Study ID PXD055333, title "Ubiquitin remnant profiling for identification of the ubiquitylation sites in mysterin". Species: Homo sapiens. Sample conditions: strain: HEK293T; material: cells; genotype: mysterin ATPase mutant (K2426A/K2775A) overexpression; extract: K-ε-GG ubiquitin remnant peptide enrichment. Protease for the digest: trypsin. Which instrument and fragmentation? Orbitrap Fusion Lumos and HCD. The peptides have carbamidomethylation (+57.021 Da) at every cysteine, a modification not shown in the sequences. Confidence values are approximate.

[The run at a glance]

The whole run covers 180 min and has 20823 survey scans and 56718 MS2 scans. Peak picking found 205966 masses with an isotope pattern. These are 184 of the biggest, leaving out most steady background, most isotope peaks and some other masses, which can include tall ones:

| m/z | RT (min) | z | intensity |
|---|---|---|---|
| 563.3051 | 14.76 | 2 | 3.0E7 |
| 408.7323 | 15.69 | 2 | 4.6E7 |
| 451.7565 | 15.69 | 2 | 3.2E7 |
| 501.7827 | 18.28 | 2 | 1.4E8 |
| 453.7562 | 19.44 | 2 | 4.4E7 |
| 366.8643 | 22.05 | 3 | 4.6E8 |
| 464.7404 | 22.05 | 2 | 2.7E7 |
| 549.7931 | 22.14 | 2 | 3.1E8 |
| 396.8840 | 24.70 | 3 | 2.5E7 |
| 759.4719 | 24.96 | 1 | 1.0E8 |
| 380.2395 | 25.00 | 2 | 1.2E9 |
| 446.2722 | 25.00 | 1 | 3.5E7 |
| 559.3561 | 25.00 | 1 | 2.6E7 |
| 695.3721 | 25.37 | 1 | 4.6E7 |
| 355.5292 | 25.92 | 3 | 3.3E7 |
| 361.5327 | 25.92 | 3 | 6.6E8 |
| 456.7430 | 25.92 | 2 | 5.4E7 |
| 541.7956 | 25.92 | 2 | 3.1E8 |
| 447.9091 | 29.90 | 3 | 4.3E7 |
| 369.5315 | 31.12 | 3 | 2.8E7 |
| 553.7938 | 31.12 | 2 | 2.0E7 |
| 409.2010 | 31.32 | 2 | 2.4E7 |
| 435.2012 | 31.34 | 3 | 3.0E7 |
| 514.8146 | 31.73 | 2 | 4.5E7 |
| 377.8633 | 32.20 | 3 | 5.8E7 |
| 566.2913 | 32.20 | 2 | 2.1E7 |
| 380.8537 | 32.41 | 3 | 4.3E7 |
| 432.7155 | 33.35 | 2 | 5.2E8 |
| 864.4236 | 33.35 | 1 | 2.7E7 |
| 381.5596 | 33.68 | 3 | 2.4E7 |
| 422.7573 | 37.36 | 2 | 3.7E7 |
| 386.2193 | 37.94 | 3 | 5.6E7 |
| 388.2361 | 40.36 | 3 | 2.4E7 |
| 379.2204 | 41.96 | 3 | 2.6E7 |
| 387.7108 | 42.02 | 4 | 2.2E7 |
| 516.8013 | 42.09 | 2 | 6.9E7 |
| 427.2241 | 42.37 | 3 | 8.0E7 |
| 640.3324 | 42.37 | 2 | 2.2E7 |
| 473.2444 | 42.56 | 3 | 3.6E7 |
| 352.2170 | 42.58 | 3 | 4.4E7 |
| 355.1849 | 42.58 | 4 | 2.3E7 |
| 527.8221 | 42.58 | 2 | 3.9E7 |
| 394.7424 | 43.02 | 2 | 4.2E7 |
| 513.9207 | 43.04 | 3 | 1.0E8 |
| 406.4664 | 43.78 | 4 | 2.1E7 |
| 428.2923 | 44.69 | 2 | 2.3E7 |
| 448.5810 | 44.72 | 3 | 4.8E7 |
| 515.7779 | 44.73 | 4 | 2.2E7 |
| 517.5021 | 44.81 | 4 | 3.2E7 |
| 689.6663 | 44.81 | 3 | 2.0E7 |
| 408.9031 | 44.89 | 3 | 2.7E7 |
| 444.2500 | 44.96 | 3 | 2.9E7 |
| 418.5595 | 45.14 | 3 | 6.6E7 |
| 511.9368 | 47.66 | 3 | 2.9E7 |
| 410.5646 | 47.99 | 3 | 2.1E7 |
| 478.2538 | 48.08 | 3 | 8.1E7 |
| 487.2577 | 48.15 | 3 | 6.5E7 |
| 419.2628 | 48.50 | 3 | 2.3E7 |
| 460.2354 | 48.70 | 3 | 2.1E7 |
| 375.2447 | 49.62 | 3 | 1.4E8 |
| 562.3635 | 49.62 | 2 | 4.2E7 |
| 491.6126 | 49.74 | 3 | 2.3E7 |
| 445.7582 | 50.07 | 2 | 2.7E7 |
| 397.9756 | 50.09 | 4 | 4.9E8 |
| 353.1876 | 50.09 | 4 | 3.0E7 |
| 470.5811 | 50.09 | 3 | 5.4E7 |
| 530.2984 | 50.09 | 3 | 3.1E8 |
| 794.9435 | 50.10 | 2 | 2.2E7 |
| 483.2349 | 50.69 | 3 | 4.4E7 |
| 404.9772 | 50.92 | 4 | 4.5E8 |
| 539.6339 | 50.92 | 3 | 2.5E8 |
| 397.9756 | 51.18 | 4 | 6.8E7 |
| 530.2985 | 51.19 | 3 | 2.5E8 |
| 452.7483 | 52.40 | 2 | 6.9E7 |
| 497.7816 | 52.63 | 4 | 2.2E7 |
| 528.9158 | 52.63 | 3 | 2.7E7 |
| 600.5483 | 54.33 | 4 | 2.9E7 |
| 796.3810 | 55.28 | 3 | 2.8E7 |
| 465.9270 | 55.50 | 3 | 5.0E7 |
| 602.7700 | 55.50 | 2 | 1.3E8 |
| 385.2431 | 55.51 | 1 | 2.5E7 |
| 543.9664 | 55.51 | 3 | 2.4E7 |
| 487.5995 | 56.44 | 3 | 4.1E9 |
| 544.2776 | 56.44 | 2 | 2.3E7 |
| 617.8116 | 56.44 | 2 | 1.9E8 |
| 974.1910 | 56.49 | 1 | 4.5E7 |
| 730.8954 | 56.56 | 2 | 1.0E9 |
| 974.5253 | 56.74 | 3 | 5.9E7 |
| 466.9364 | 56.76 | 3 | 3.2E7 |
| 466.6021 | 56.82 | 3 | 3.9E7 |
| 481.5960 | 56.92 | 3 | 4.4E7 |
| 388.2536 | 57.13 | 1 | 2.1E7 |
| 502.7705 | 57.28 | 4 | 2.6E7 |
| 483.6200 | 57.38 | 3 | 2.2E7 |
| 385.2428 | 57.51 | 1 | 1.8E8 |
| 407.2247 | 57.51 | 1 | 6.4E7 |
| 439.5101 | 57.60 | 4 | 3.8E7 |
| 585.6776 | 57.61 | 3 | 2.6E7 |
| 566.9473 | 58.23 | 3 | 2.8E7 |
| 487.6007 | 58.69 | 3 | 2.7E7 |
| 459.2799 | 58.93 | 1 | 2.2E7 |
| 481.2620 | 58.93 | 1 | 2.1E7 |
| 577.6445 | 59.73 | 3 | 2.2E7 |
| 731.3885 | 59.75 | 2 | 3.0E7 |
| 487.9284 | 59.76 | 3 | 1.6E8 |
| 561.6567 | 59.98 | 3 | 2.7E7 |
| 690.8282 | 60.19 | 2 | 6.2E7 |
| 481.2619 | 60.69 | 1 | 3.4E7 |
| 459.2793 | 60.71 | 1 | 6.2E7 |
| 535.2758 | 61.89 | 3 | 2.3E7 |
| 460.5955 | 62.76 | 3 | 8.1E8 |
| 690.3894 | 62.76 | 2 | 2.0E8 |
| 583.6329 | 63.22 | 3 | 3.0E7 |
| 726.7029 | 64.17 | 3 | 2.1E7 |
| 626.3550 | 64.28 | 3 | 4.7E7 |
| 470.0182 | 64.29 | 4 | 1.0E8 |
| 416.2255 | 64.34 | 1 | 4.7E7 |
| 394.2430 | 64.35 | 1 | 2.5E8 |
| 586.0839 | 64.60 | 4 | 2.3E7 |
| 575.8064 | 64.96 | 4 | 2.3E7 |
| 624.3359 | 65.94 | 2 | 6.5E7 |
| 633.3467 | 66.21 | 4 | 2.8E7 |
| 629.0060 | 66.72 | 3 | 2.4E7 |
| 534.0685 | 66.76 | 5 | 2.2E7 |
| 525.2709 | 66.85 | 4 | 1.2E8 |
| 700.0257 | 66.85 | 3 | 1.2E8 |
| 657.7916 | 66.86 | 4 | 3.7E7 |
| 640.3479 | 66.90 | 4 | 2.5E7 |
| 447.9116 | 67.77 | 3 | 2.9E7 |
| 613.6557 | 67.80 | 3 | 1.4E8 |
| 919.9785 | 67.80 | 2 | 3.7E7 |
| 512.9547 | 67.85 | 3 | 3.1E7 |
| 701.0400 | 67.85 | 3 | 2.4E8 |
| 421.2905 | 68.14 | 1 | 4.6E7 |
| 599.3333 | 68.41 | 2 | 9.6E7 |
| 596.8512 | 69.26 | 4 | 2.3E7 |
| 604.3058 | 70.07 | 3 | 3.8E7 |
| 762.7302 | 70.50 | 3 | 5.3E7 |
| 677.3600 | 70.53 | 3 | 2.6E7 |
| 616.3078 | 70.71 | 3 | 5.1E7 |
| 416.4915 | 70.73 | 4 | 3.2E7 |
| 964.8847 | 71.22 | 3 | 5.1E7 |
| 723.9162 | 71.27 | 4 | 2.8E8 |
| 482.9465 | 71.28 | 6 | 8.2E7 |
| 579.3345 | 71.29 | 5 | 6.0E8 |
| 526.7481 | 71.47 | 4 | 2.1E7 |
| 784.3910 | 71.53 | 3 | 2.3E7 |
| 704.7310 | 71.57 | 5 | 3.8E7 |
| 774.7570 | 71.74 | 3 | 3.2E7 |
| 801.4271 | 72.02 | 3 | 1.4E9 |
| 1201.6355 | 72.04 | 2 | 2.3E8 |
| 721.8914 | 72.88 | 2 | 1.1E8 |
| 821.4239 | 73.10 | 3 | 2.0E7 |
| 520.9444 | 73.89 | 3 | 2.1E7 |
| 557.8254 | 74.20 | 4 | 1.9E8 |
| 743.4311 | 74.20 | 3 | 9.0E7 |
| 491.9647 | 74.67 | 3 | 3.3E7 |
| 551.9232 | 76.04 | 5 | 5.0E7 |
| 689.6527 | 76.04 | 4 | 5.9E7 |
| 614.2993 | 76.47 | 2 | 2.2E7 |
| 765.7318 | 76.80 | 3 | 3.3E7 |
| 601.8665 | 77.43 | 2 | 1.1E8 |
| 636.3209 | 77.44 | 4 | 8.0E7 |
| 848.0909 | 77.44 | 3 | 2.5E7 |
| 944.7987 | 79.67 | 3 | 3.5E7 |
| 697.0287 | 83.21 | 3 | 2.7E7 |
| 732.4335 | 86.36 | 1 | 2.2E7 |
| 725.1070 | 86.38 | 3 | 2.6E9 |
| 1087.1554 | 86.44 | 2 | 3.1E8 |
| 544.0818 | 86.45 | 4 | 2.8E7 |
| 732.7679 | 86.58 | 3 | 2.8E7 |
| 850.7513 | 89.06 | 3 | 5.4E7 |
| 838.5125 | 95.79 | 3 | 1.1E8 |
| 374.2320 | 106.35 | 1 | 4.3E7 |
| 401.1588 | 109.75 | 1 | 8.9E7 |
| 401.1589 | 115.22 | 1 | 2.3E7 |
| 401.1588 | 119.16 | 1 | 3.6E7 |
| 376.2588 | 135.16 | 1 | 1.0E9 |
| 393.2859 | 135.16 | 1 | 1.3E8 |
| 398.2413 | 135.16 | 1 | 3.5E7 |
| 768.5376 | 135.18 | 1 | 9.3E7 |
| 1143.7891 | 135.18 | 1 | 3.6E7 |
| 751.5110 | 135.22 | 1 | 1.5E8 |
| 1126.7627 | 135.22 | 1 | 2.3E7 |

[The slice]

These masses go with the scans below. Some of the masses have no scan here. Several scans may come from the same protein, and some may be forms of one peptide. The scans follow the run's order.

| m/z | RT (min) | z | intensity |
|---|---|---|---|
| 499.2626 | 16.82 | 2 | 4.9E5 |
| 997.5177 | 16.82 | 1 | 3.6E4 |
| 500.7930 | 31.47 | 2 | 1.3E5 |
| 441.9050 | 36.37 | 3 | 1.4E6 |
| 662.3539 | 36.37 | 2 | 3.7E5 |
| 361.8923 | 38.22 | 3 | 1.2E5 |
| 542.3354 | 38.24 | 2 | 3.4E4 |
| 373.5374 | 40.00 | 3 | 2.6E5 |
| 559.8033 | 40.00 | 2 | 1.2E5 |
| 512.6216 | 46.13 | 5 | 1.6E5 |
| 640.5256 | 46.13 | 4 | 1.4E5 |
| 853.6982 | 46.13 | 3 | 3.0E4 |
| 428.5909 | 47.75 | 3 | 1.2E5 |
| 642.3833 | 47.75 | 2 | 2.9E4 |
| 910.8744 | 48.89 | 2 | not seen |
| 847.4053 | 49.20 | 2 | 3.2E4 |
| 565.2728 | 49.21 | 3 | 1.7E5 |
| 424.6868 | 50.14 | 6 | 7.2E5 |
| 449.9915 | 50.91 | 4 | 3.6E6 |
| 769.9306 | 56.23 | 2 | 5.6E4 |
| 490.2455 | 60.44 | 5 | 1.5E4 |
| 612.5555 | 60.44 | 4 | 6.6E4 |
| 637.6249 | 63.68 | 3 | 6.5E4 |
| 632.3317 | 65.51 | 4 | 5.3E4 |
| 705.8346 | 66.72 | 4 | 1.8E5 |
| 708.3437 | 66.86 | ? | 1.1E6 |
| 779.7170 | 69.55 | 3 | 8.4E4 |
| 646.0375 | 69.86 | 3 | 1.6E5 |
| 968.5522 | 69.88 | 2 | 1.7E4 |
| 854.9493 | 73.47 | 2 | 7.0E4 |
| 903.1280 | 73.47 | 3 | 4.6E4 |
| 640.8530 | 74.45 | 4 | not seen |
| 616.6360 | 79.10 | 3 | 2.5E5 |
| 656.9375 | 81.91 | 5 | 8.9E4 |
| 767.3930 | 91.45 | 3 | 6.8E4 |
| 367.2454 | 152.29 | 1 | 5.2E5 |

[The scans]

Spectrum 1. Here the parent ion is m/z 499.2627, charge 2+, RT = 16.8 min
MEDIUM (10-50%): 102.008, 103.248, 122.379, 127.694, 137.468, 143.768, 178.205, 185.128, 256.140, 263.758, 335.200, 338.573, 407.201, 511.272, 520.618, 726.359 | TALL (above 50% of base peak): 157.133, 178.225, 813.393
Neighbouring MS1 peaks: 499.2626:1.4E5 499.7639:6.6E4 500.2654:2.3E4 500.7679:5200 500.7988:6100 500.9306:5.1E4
Candidates, best first:
* ALSSQHQAR [90%]
Annotation:
157.133 → a2
185.128 → b2
256.140 → y4 2+
407.201 → y7 2+
511.272 → y4
726.359 → y6
813.393 → y7

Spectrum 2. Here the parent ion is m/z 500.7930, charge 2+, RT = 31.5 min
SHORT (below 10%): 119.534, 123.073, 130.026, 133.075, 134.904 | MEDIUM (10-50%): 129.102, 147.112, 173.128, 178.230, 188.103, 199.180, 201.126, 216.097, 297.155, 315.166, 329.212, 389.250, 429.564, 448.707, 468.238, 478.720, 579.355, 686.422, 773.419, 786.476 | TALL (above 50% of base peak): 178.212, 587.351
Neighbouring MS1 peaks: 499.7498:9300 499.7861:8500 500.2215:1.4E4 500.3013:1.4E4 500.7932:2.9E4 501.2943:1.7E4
Candidates, best first:
* NTVVPTK[GG]K [99%]
Annotation:
129.102 → y1-H2O
147.112 → y1
188.103 → a2
216.097 → b2
297.155 → b3-H2O
315.166 → b3
389.250 → y2
587.351 → y4
686.422 → y5

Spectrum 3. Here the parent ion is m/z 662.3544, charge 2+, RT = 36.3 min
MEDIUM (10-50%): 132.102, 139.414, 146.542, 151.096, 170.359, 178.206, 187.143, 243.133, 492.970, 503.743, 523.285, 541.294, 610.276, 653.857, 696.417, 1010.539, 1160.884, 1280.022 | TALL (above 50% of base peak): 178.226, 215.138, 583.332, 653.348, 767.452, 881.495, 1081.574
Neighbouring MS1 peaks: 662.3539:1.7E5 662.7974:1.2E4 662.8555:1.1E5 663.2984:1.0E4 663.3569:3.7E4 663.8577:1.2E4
Candidates, best first:
* EIAENALGK[GG]HK [85%]
* EIAENALGKHK[GG] [15%]
Annotation for the leading candidate:
215.138 → a2
243.133 → b2
541.294 → y9 2+
583.332 → y4
653.348 → p-H2O 2+
696.417 → y5
767.452 → y6
881.495 → y7
1010.539 → y8
1081.574 → y9

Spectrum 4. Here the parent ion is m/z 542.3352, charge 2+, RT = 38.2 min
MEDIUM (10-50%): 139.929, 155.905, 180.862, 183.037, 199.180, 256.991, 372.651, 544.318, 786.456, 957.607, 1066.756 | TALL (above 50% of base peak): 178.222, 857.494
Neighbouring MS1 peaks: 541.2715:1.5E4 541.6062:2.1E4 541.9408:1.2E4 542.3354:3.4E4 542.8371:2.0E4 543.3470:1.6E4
Candidates, best first:
* IIAK[GG]IQQR [90%]
Annotation:
199.180 → a2
544.318 → y4
786.456 → y5
857.494 → y6

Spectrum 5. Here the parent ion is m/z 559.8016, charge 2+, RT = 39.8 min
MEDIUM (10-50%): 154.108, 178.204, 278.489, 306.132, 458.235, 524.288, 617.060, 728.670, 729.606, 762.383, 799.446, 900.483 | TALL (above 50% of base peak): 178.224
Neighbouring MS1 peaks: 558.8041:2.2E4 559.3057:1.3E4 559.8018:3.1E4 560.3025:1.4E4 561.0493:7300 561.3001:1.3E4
Candidates, best first:
* AFTVK[GG]PEGR [99%]
Annotation:
458.235 → y4
524.288 → y8 2+
799.446 → y6
900.483 → y7

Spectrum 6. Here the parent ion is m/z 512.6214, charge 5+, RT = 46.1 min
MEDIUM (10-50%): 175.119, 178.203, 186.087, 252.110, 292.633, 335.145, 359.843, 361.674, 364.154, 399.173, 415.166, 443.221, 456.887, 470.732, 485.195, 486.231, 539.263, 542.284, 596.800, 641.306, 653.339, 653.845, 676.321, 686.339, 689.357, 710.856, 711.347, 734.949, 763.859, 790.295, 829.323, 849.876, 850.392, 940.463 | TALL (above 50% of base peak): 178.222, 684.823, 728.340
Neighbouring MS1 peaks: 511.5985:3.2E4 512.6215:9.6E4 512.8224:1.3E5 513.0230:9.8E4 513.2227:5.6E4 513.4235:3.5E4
Candidates, best first:
* GM[Oxidation]GGHGYGGAGDASSGFHGGHFVHMR [90%]
Annotation:
175.119 → y1
186.087 → int. GGA
252.110 → int. GGH
359.843 → y9 3+
443.221 → y3
456.887 → y12 3+
470.732 → y8 2+
539.263 → y9 2+
542.284 → y4
641.306 → y11 2+
684.823 → y12 2+
689.357 → y5
728.340 → y13 2+
763.859 → y14 2+
790.295 → b9
849.876 → y16 2+
940.463 → y8

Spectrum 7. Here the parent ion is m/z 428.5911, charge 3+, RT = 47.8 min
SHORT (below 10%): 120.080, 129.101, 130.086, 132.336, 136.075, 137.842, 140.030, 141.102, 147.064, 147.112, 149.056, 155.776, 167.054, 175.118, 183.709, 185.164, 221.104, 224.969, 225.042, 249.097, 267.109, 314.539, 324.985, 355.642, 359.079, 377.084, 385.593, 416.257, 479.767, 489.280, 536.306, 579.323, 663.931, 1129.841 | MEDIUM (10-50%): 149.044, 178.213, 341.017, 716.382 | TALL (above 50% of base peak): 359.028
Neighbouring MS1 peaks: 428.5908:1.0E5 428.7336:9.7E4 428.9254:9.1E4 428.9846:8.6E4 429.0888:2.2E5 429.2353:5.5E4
Candidates, best first:
* LVLK[GG]HYLQR [90%]
Annotation:
136.075 → Y immonium
175.118 → y1
185.164 → a2
416.257 → y3
479.767 → y6 2+
536.306 → y7 2+
579.323 → y4
716.382 → y5

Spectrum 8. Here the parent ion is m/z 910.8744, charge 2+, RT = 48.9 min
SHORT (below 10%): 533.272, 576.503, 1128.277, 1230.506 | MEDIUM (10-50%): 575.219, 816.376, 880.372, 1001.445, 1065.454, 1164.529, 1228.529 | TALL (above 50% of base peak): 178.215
Candidates, best first:
* GGGGSGGYYGQGGM[Oxidation]SGGGWR [60%]
* none of these [40%]
Annotation:
575.219 → b8-H2O
816.376 → y9-CH4SO
880.372 → y9
1065.454 → y11
1228.529 → y12

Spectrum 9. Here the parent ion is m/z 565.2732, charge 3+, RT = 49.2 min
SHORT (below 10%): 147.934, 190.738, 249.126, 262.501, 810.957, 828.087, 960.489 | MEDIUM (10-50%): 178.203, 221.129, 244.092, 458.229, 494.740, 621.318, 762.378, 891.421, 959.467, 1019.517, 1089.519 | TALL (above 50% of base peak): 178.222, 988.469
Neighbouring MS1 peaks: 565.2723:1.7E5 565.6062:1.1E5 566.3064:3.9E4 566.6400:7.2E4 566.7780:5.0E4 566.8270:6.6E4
Candidates, best first:
* TFDQLTPEESK[GG]ER [90%]
Annotation:
221.129 → a2
244.092 → int. DQ
249.126 → b2
458.229 → int. DQLT
494.740 → y7 2+
762.378 → y5
891.421 → y6
988.469 → y7
1089.519 → y8

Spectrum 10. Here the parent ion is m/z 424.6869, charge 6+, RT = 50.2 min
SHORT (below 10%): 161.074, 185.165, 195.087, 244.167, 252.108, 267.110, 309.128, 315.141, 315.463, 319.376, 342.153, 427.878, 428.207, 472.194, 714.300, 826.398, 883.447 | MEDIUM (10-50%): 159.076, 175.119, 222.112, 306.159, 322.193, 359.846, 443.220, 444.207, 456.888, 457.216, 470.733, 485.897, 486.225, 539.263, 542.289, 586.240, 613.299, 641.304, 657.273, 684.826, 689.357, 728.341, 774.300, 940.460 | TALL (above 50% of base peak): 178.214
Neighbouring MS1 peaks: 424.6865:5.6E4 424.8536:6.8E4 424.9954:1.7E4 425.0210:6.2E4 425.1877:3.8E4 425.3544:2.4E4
Relative to scan 6, the neutral mass is about 15.99 Da lighter. Recurring here: scan 6's y8, y8 2+, y9 2+, y9 3+, y11 2+, y12 2+, y12 3+ and y13 2+. Moved by the same mass: that scan's b9 to 774.300.
Candidates, best first:
* GMGGHGYGGAGDASSGFHGGHFVHMR [99%]
Annotation:
159.076 → int. AS
161.074 → a2
175.119 → y1
195.087 → int. GH
222.112 → y3 2+
252.108 → int. GGH
306.159 → y2
359.846 → y9 3+
427.878 → y11 3+
443.220 → y3
456.888 → y12 3+
470.733 → y8 2+
485.897 → y13 3+
539.263 → y9 2+
542.289 → y4
641.304 → y11 2+
684.826 → y12 2+
689.357 → y5
728.341 → y13 2+
774.300 → b9
883.447 → y7
940.460 → y8

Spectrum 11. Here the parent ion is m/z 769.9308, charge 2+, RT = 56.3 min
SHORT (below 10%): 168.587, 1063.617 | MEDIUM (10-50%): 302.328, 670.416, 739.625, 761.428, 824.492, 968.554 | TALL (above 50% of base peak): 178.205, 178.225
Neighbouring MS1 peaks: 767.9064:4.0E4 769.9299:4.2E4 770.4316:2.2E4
Candidates, best first:
* ETLNISGPPLK[GG]AGK [55%]
* ETLNISGPPLKAGK[GG] [5%]
* none of these [40%]
Annotation for the leading candidate:
761.428 → p-NH3 2+
824.492 → y7
968.554 → y9
1063.617 → y10-H2O

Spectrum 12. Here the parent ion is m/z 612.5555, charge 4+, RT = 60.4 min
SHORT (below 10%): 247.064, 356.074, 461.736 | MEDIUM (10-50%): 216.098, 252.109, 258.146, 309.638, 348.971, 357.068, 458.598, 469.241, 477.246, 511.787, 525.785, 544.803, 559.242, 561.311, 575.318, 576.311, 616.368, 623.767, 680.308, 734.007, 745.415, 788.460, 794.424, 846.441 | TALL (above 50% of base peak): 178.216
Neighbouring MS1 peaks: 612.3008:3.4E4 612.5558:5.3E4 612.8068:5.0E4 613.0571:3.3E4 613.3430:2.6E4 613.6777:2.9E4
Candidates, best first:
* NHCPHLDSVGEITK[GG]EDLIQK [90%]
Annotation:
252.109 → b2
258.146 → y2-NH3
544.803 → y8 2+
559.242 → b10 2+
616.368 → y5
623.767 → b11 2+
680.308 → b12 2+
745.415 → y6

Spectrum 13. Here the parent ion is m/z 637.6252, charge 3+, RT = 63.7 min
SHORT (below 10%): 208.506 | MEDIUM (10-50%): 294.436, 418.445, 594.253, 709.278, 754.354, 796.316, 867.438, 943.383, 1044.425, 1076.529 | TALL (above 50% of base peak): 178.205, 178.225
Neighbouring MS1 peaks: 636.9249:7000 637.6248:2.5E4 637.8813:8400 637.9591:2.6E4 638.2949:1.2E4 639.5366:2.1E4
Candidates, best first:
* SK[GG]GYGFITFSDSECAK [90%]
Annotation:
594.253 → y5
709.278 → y6
754.354 → b6
796.316 → y7
867.438 → b7
943.383 → y8
1044.425 → y9

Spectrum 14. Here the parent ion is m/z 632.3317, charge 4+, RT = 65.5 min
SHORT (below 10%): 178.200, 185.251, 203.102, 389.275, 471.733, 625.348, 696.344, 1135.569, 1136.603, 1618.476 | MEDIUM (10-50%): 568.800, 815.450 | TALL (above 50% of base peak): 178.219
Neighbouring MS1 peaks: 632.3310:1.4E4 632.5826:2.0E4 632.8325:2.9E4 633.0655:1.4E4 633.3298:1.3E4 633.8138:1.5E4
Candidates, best first:
* K[GG]GFSCVKNELLPSHPLELSEK [40%]
* KGFSCVK[GG]NELLPSHPLELSEK [20%]
* none of these [40%]
Annotation for the leading candidate:
568.800 → y10 2+
625.348 → y11 2+
815.450 → y7
1136.603 → y10

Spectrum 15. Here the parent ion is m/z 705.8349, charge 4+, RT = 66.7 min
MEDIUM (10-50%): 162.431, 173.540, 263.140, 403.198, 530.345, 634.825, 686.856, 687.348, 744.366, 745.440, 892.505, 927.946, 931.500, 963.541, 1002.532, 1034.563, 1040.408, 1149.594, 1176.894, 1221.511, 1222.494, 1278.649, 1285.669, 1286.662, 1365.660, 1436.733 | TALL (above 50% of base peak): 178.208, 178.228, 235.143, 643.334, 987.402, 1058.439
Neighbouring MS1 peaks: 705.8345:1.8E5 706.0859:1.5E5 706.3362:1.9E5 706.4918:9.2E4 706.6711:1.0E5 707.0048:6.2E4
Candidates, best first:
* RLEENDDDAYLNSPWADNTALK[GG]R [90%]
Annotation:
530.345 → y3
634.825 → y10-NH3 2+
643.334 → y10 2+
686.856 → y11 2+
931.500 → y7
987.402 → b8
1002.532 → y8
1058.439 → b9
1221.511 → b10
1285.669 → y10
1286.662 → y10 13C

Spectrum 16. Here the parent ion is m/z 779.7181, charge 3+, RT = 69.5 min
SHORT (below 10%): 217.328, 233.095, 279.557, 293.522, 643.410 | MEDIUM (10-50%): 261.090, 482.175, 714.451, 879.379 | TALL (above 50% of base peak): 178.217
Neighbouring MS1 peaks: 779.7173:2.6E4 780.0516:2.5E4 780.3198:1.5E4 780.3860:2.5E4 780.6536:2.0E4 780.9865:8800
Candidates, best first:
* MEFENK[GG]EDLSGTQAGLNVIK [60%]
* none of these [40%]
Annotation:
233.095 → a2
261.090 → b2
643.410 → y6
714.451 → y7

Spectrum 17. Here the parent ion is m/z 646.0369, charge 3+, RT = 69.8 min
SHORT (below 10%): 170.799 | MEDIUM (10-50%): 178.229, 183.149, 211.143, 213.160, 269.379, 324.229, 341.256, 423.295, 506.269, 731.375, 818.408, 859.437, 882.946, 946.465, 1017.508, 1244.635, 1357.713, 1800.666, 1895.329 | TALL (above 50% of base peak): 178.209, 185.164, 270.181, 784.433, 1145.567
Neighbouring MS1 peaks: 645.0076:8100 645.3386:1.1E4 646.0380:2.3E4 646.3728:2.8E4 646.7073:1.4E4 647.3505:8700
Candidates, best first:
* VLGVPIIVQASQAEK[GG]NR [99%]
Annotation:
183.149 → int. PI-CO
185.164 → a2
211.143 → int. PI
213.160 → b2
270.181 → b3
324.229 → int. PII
423.295 → int. VPII
731.375 → y5
784.433 → y13 2+
859.437 → y6
946.465 → y7
1017.508 → y8
1145.567 → y9
1244.635 → y10
1357.713 → y11

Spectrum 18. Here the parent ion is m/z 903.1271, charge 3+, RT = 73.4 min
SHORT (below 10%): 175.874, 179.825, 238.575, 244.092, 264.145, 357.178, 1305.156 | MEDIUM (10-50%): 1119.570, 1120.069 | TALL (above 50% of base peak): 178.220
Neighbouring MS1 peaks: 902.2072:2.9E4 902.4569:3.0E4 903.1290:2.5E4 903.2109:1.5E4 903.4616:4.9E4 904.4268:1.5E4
Candidates, best first:
* NELLPSHPLELSEK[GG]NFQLNQDK [55%]
* none of these [45%]
Annotation:
244.092 → b2
357.178 → b3
1119.570 → y18 2+
1120.069 → y18 2+ 13C

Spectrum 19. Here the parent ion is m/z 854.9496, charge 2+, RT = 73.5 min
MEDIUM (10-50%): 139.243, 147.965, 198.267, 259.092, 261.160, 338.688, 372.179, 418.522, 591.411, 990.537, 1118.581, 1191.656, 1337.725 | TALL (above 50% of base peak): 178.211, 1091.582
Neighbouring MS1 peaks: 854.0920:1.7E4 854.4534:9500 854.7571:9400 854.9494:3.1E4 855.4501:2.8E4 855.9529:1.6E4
Candidates, best first:
* EELFVTSK[GG]LWNTK [75%]
* EELFVTSKLWNTK[GG] [15%]
Annotation for the leading candidate:
259.092 → b2
372.179 → b3
990.537 → y7
1091.582 → y8
1337.725 → y10

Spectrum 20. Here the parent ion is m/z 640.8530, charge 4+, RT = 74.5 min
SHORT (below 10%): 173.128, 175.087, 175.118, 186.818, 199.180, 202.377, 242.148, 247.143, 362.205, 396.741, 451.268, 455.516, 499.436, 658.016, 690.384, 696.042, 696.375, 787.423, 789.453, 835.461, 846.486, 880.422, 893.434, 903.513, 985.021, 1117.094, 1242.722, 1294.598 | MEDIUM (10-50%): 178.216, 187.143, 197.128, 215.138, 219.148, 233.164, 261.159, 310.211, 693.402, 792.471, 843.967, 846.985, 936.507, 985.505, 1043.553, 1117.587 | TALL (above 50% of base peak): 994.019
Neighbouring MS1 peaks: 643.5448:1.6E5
Candidates, best first:
* LTLFVN[Deamidated]GQPRPLESSQVK[GG]YLR [90%]
Annotation:
175.118 → y1
187.143 → a2
197.128 → b2-H2O
215.138 → b2
219.148 → int. FV-CO
233.164 → int. LF-CO
247.143 → int. FV
261.159 → int. LF
310.211 → b3-H2O
362.205 → int. TLF
396.741 → y5 2+
451.268 → y3
693.402 → y4
696.042 → y17 3+
696.375 → y17 3+ 13C
792.471 → y5
835.461 → y13-NH3 2+
843.967 → y13 2+
903.513 → y6-NH3
936.507 → y15 2+
985.021 → y16-H2O 2+
985.505 → y16-NH3 2+
994.019 → y16 2+
1043.553 → y17 2+
1117.094 → y18 2+
1117.587 → y18 2+ 13C

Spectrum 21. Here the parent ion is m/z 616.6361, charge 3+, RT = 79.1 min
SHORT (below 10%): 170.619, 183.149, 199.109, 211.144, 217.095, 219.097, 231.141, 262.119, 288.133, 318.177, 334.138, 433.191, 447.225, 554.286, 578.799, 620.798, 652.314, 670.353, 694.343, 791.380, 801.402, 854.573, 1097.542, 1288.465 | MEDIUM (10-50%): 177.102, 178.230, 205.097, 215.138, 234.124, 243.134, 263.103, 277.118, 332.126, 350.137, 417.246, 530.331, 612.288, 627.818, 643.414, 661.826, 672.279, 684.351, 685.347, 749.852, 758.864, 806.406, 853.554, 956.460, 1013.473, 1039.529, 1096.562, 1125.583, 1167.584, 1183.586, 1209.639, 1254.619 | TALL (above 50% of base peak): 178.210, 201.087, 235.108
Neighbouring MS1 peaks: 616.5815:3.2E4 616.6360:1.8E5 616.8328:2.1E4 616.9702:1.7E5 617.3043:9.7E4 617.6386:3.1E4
Candidates, best first: no confident match

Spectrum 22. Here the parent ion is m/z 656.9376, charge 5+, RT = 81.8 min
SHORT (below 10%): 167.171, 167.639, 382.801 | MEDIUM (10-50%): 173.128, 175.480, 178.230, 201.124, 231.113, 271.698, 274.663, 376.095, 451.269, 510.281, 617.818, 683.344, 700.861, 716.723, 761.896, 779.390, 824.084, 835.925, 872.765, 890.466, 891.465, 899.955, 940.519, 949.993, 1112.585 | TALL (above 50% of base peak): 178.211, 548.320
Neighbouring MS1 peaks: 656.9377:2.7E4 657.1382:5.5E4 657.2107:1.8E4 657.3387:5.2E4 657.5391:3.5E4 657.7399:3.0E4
Candidates, best first:
* EFVTHPK[GG]WAHLDIAGVMTNKDEVPYLR [60%]
* none of these [40%]
Annotation:
173.128 → int. VT-CO
201.124 → int. VT
274.663 → y4 2+
451.269 → y3
510.281 → y8 2+
548.320 → y4
617.818 → y10 2+
683.344 → y11 2+
779.390 → b12-H2O 2+
835.925 → b13-H2O 2+
891.465 → y7
899.955 → b15-H2O 2+
949.993 → b16-NH3 2+

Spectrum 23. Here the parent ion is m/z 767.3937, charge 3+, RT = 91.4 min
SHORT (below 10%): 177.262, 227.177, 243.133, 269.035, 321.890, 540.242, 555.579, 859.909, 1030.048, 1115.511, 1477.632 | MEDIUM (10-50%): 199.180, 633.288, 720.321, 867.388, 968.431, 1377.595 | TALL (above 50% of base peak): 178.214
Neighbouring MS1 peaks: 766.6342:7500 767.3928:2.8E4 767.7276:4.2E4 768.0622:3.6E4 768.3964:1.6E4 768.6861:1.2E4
Candidates, best first:
* ILQNIK[GG]VFDFTFSPEEMK [90%]
Annotation:
199.180 → a2
227.177 → b2
633.288 → y5
720.321 → y6
859.909 → y13 2+
867.388 → y7
968.431 → y8
1115.511 → y9
1377.595 → y11

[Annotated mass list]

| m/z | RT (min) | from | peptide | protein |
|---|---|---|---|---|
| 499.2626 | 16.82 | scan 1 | ALSSQHQAR | HSPA5 |
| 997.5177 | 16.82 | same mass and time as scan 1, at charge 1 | ALSSQHQAR | HSPA5 |
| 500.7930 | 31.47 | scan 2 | NTVVPTK[GG]K | HSPA5 |
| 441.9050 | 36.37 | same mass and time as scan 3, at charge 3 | EIAENALGK[GG]HK (site uncertain) | HNRNPH3 |
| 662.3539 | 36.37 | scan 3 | EIAENALGK[GG]HK (site uncertain) | HNRNPH3 |
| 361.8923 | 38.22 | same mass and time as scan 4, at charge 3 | IIAK[GG]IQQR | CFAP298 |
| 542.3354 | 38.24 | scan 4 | IIAK[GG]IQQR | CFAP298 |
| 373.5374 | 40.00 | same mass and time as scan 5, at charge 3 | AFTVK[GG]PEGR | RUSF1 |
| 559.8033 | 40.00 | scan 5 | AFTVK[GG]PEGR | RUSF1 |
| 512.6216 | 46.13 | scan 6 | GM[Oxidation]GGHGYGGAGDASSGFHGGHFVHMR | HNRNPH3 |
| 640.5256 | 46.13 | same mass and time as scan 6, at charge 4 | GM[Oxidation]GGHGYGGAGDASSGFHGGHFVHMR | HNRNPH3 |
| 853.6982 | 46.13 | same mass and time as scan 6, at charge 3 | GM[Oxidation]GGHGYGGAGDASSGFHGGHFVHMR | HNRNPH3 |
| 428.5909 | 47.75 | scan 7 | LVLK[GG]HYLQR | RUSF1 |
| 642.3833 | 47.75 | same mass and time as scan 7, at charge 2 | LVLK[GG]HYLQR | RUSF1 |
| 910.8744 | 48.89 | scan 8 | GGGGSGGYYGQGGM[Oxidation]SGGGWR (uncertain) | HNRNPH3, if the peptide is right |
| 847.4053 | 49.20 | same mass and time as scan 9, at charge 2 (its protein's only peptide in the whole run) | TFDQLTPEESK[GG]ER | CALU (rests on one peptide) |
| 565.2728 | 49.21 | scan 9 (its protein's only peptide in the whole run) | TFDQLTPEESK[GG]ER | CALU (rests on one peptide) |
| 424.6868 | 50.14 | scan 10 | GMGGHGYGGAGDASSGFHGGHFVHMR | HNRNPH3 |
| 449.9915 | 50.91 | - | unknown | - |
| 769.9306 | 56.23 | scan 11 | ETLNISGPPLK[GG]AGK (uncertain) | LAP3, if the peptide is right |
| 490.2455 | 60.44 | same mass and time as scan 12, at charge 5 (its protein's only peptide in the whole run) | NHCPHLDSVGEITK[GG]EDLIQK | USP33 (rests on one peptide) |
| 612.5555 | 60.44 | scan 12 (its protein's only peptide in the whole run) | NHCPHLDSVGEITK[GG]EDLIQK | USP33 (rests on one peptide) |
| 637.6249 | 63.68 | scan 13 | SK[GG]GYGFITFSDSECAK | RBM39 |
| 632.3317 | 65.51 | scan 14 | K[GG]GFSCVKNELLPSHPLELSEK (only a guess) | POMP, if the peptide is right |
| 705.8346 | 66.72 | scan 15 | RLEENDDDAYLNSPWADNTALK[GG]R | CFAP298 |
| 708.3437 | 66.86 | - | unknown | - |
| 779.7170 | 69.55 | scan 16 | MEFENK[GG]EDLSGTQAGLNVIK (uncertain) | CFAP298, if the peptide is right |
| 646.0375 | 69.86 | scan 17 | VLGVPIIVQASQAEK[GG]NR | RBM39 |
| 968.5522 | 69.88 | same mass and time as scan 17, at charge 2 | VLGVPIIVQASQAEK[GG]NR | RBM39 |
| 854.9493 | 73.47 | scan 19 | EELFVTSK[GG]LWNTK (site uncertain) | AKR1A1 |
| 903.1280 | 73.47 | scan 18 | NELLPSHPLELSEK[GG]NFQLNQDK (uncertain) | POMP, if the peptide is right |
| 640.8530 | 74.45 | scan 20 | LTLFVN[Deamidated]GQPRPLESSQVK[GG]YLR | TFG |
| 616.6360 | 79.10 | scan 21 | unknown | - |
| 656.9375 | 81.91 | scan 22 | EFVTHPK[GG]WAHLDIAGVMTNKDEVPYLR (uncertain) | LAP3, if the peptide is right |
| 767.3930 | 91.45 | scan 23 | ILQNIK[GG]VFDFTFSPEEMK | AKR1A1 |
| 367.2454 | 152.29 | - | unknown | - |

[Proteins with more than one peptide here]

- Scans 1 and 2: 2 peptides of Endoplasmic reticulum chaperone BiP (HSPA5, P11021). These scans cover residues 298-306 and 440-447 of its 654 residues.
- Scans 3, 6 and 10: 2 peptides of Heterogeneous nuclear ribonucleoprotein H3 (HNRNPH3, P31942). These scans cover residues 68-78 and 175-200 of its 346 residues. Scan 8 may belong here too.
- Scans 4 and 15: 2 peptides of Cilia- and flagella-associated protein 298 (CFAP298, P57076). These scans cover residues 216-223 and 255-277 of its 290 residues. Scan 16 may belong here too.
- Scans 5 and 7: 2 peptides of RUS family member 1 (RUSF1, Q96GQ5). These scans cover residues 47-55 and 294-302 of its 468 residues.
- Scans 13 and 17: 2 peptides of RNA-binding protein 39 (RBM39, Q14498). These scans cover residues 218-234 and 290-305 of its 530 residues.
- Scans 19 and 23: 2 peptides of Aldo-keto reductase family 1 member A1 (AKR1A1, P14550). These scans cover residues 73-85 and 270-287 of its 325 residues.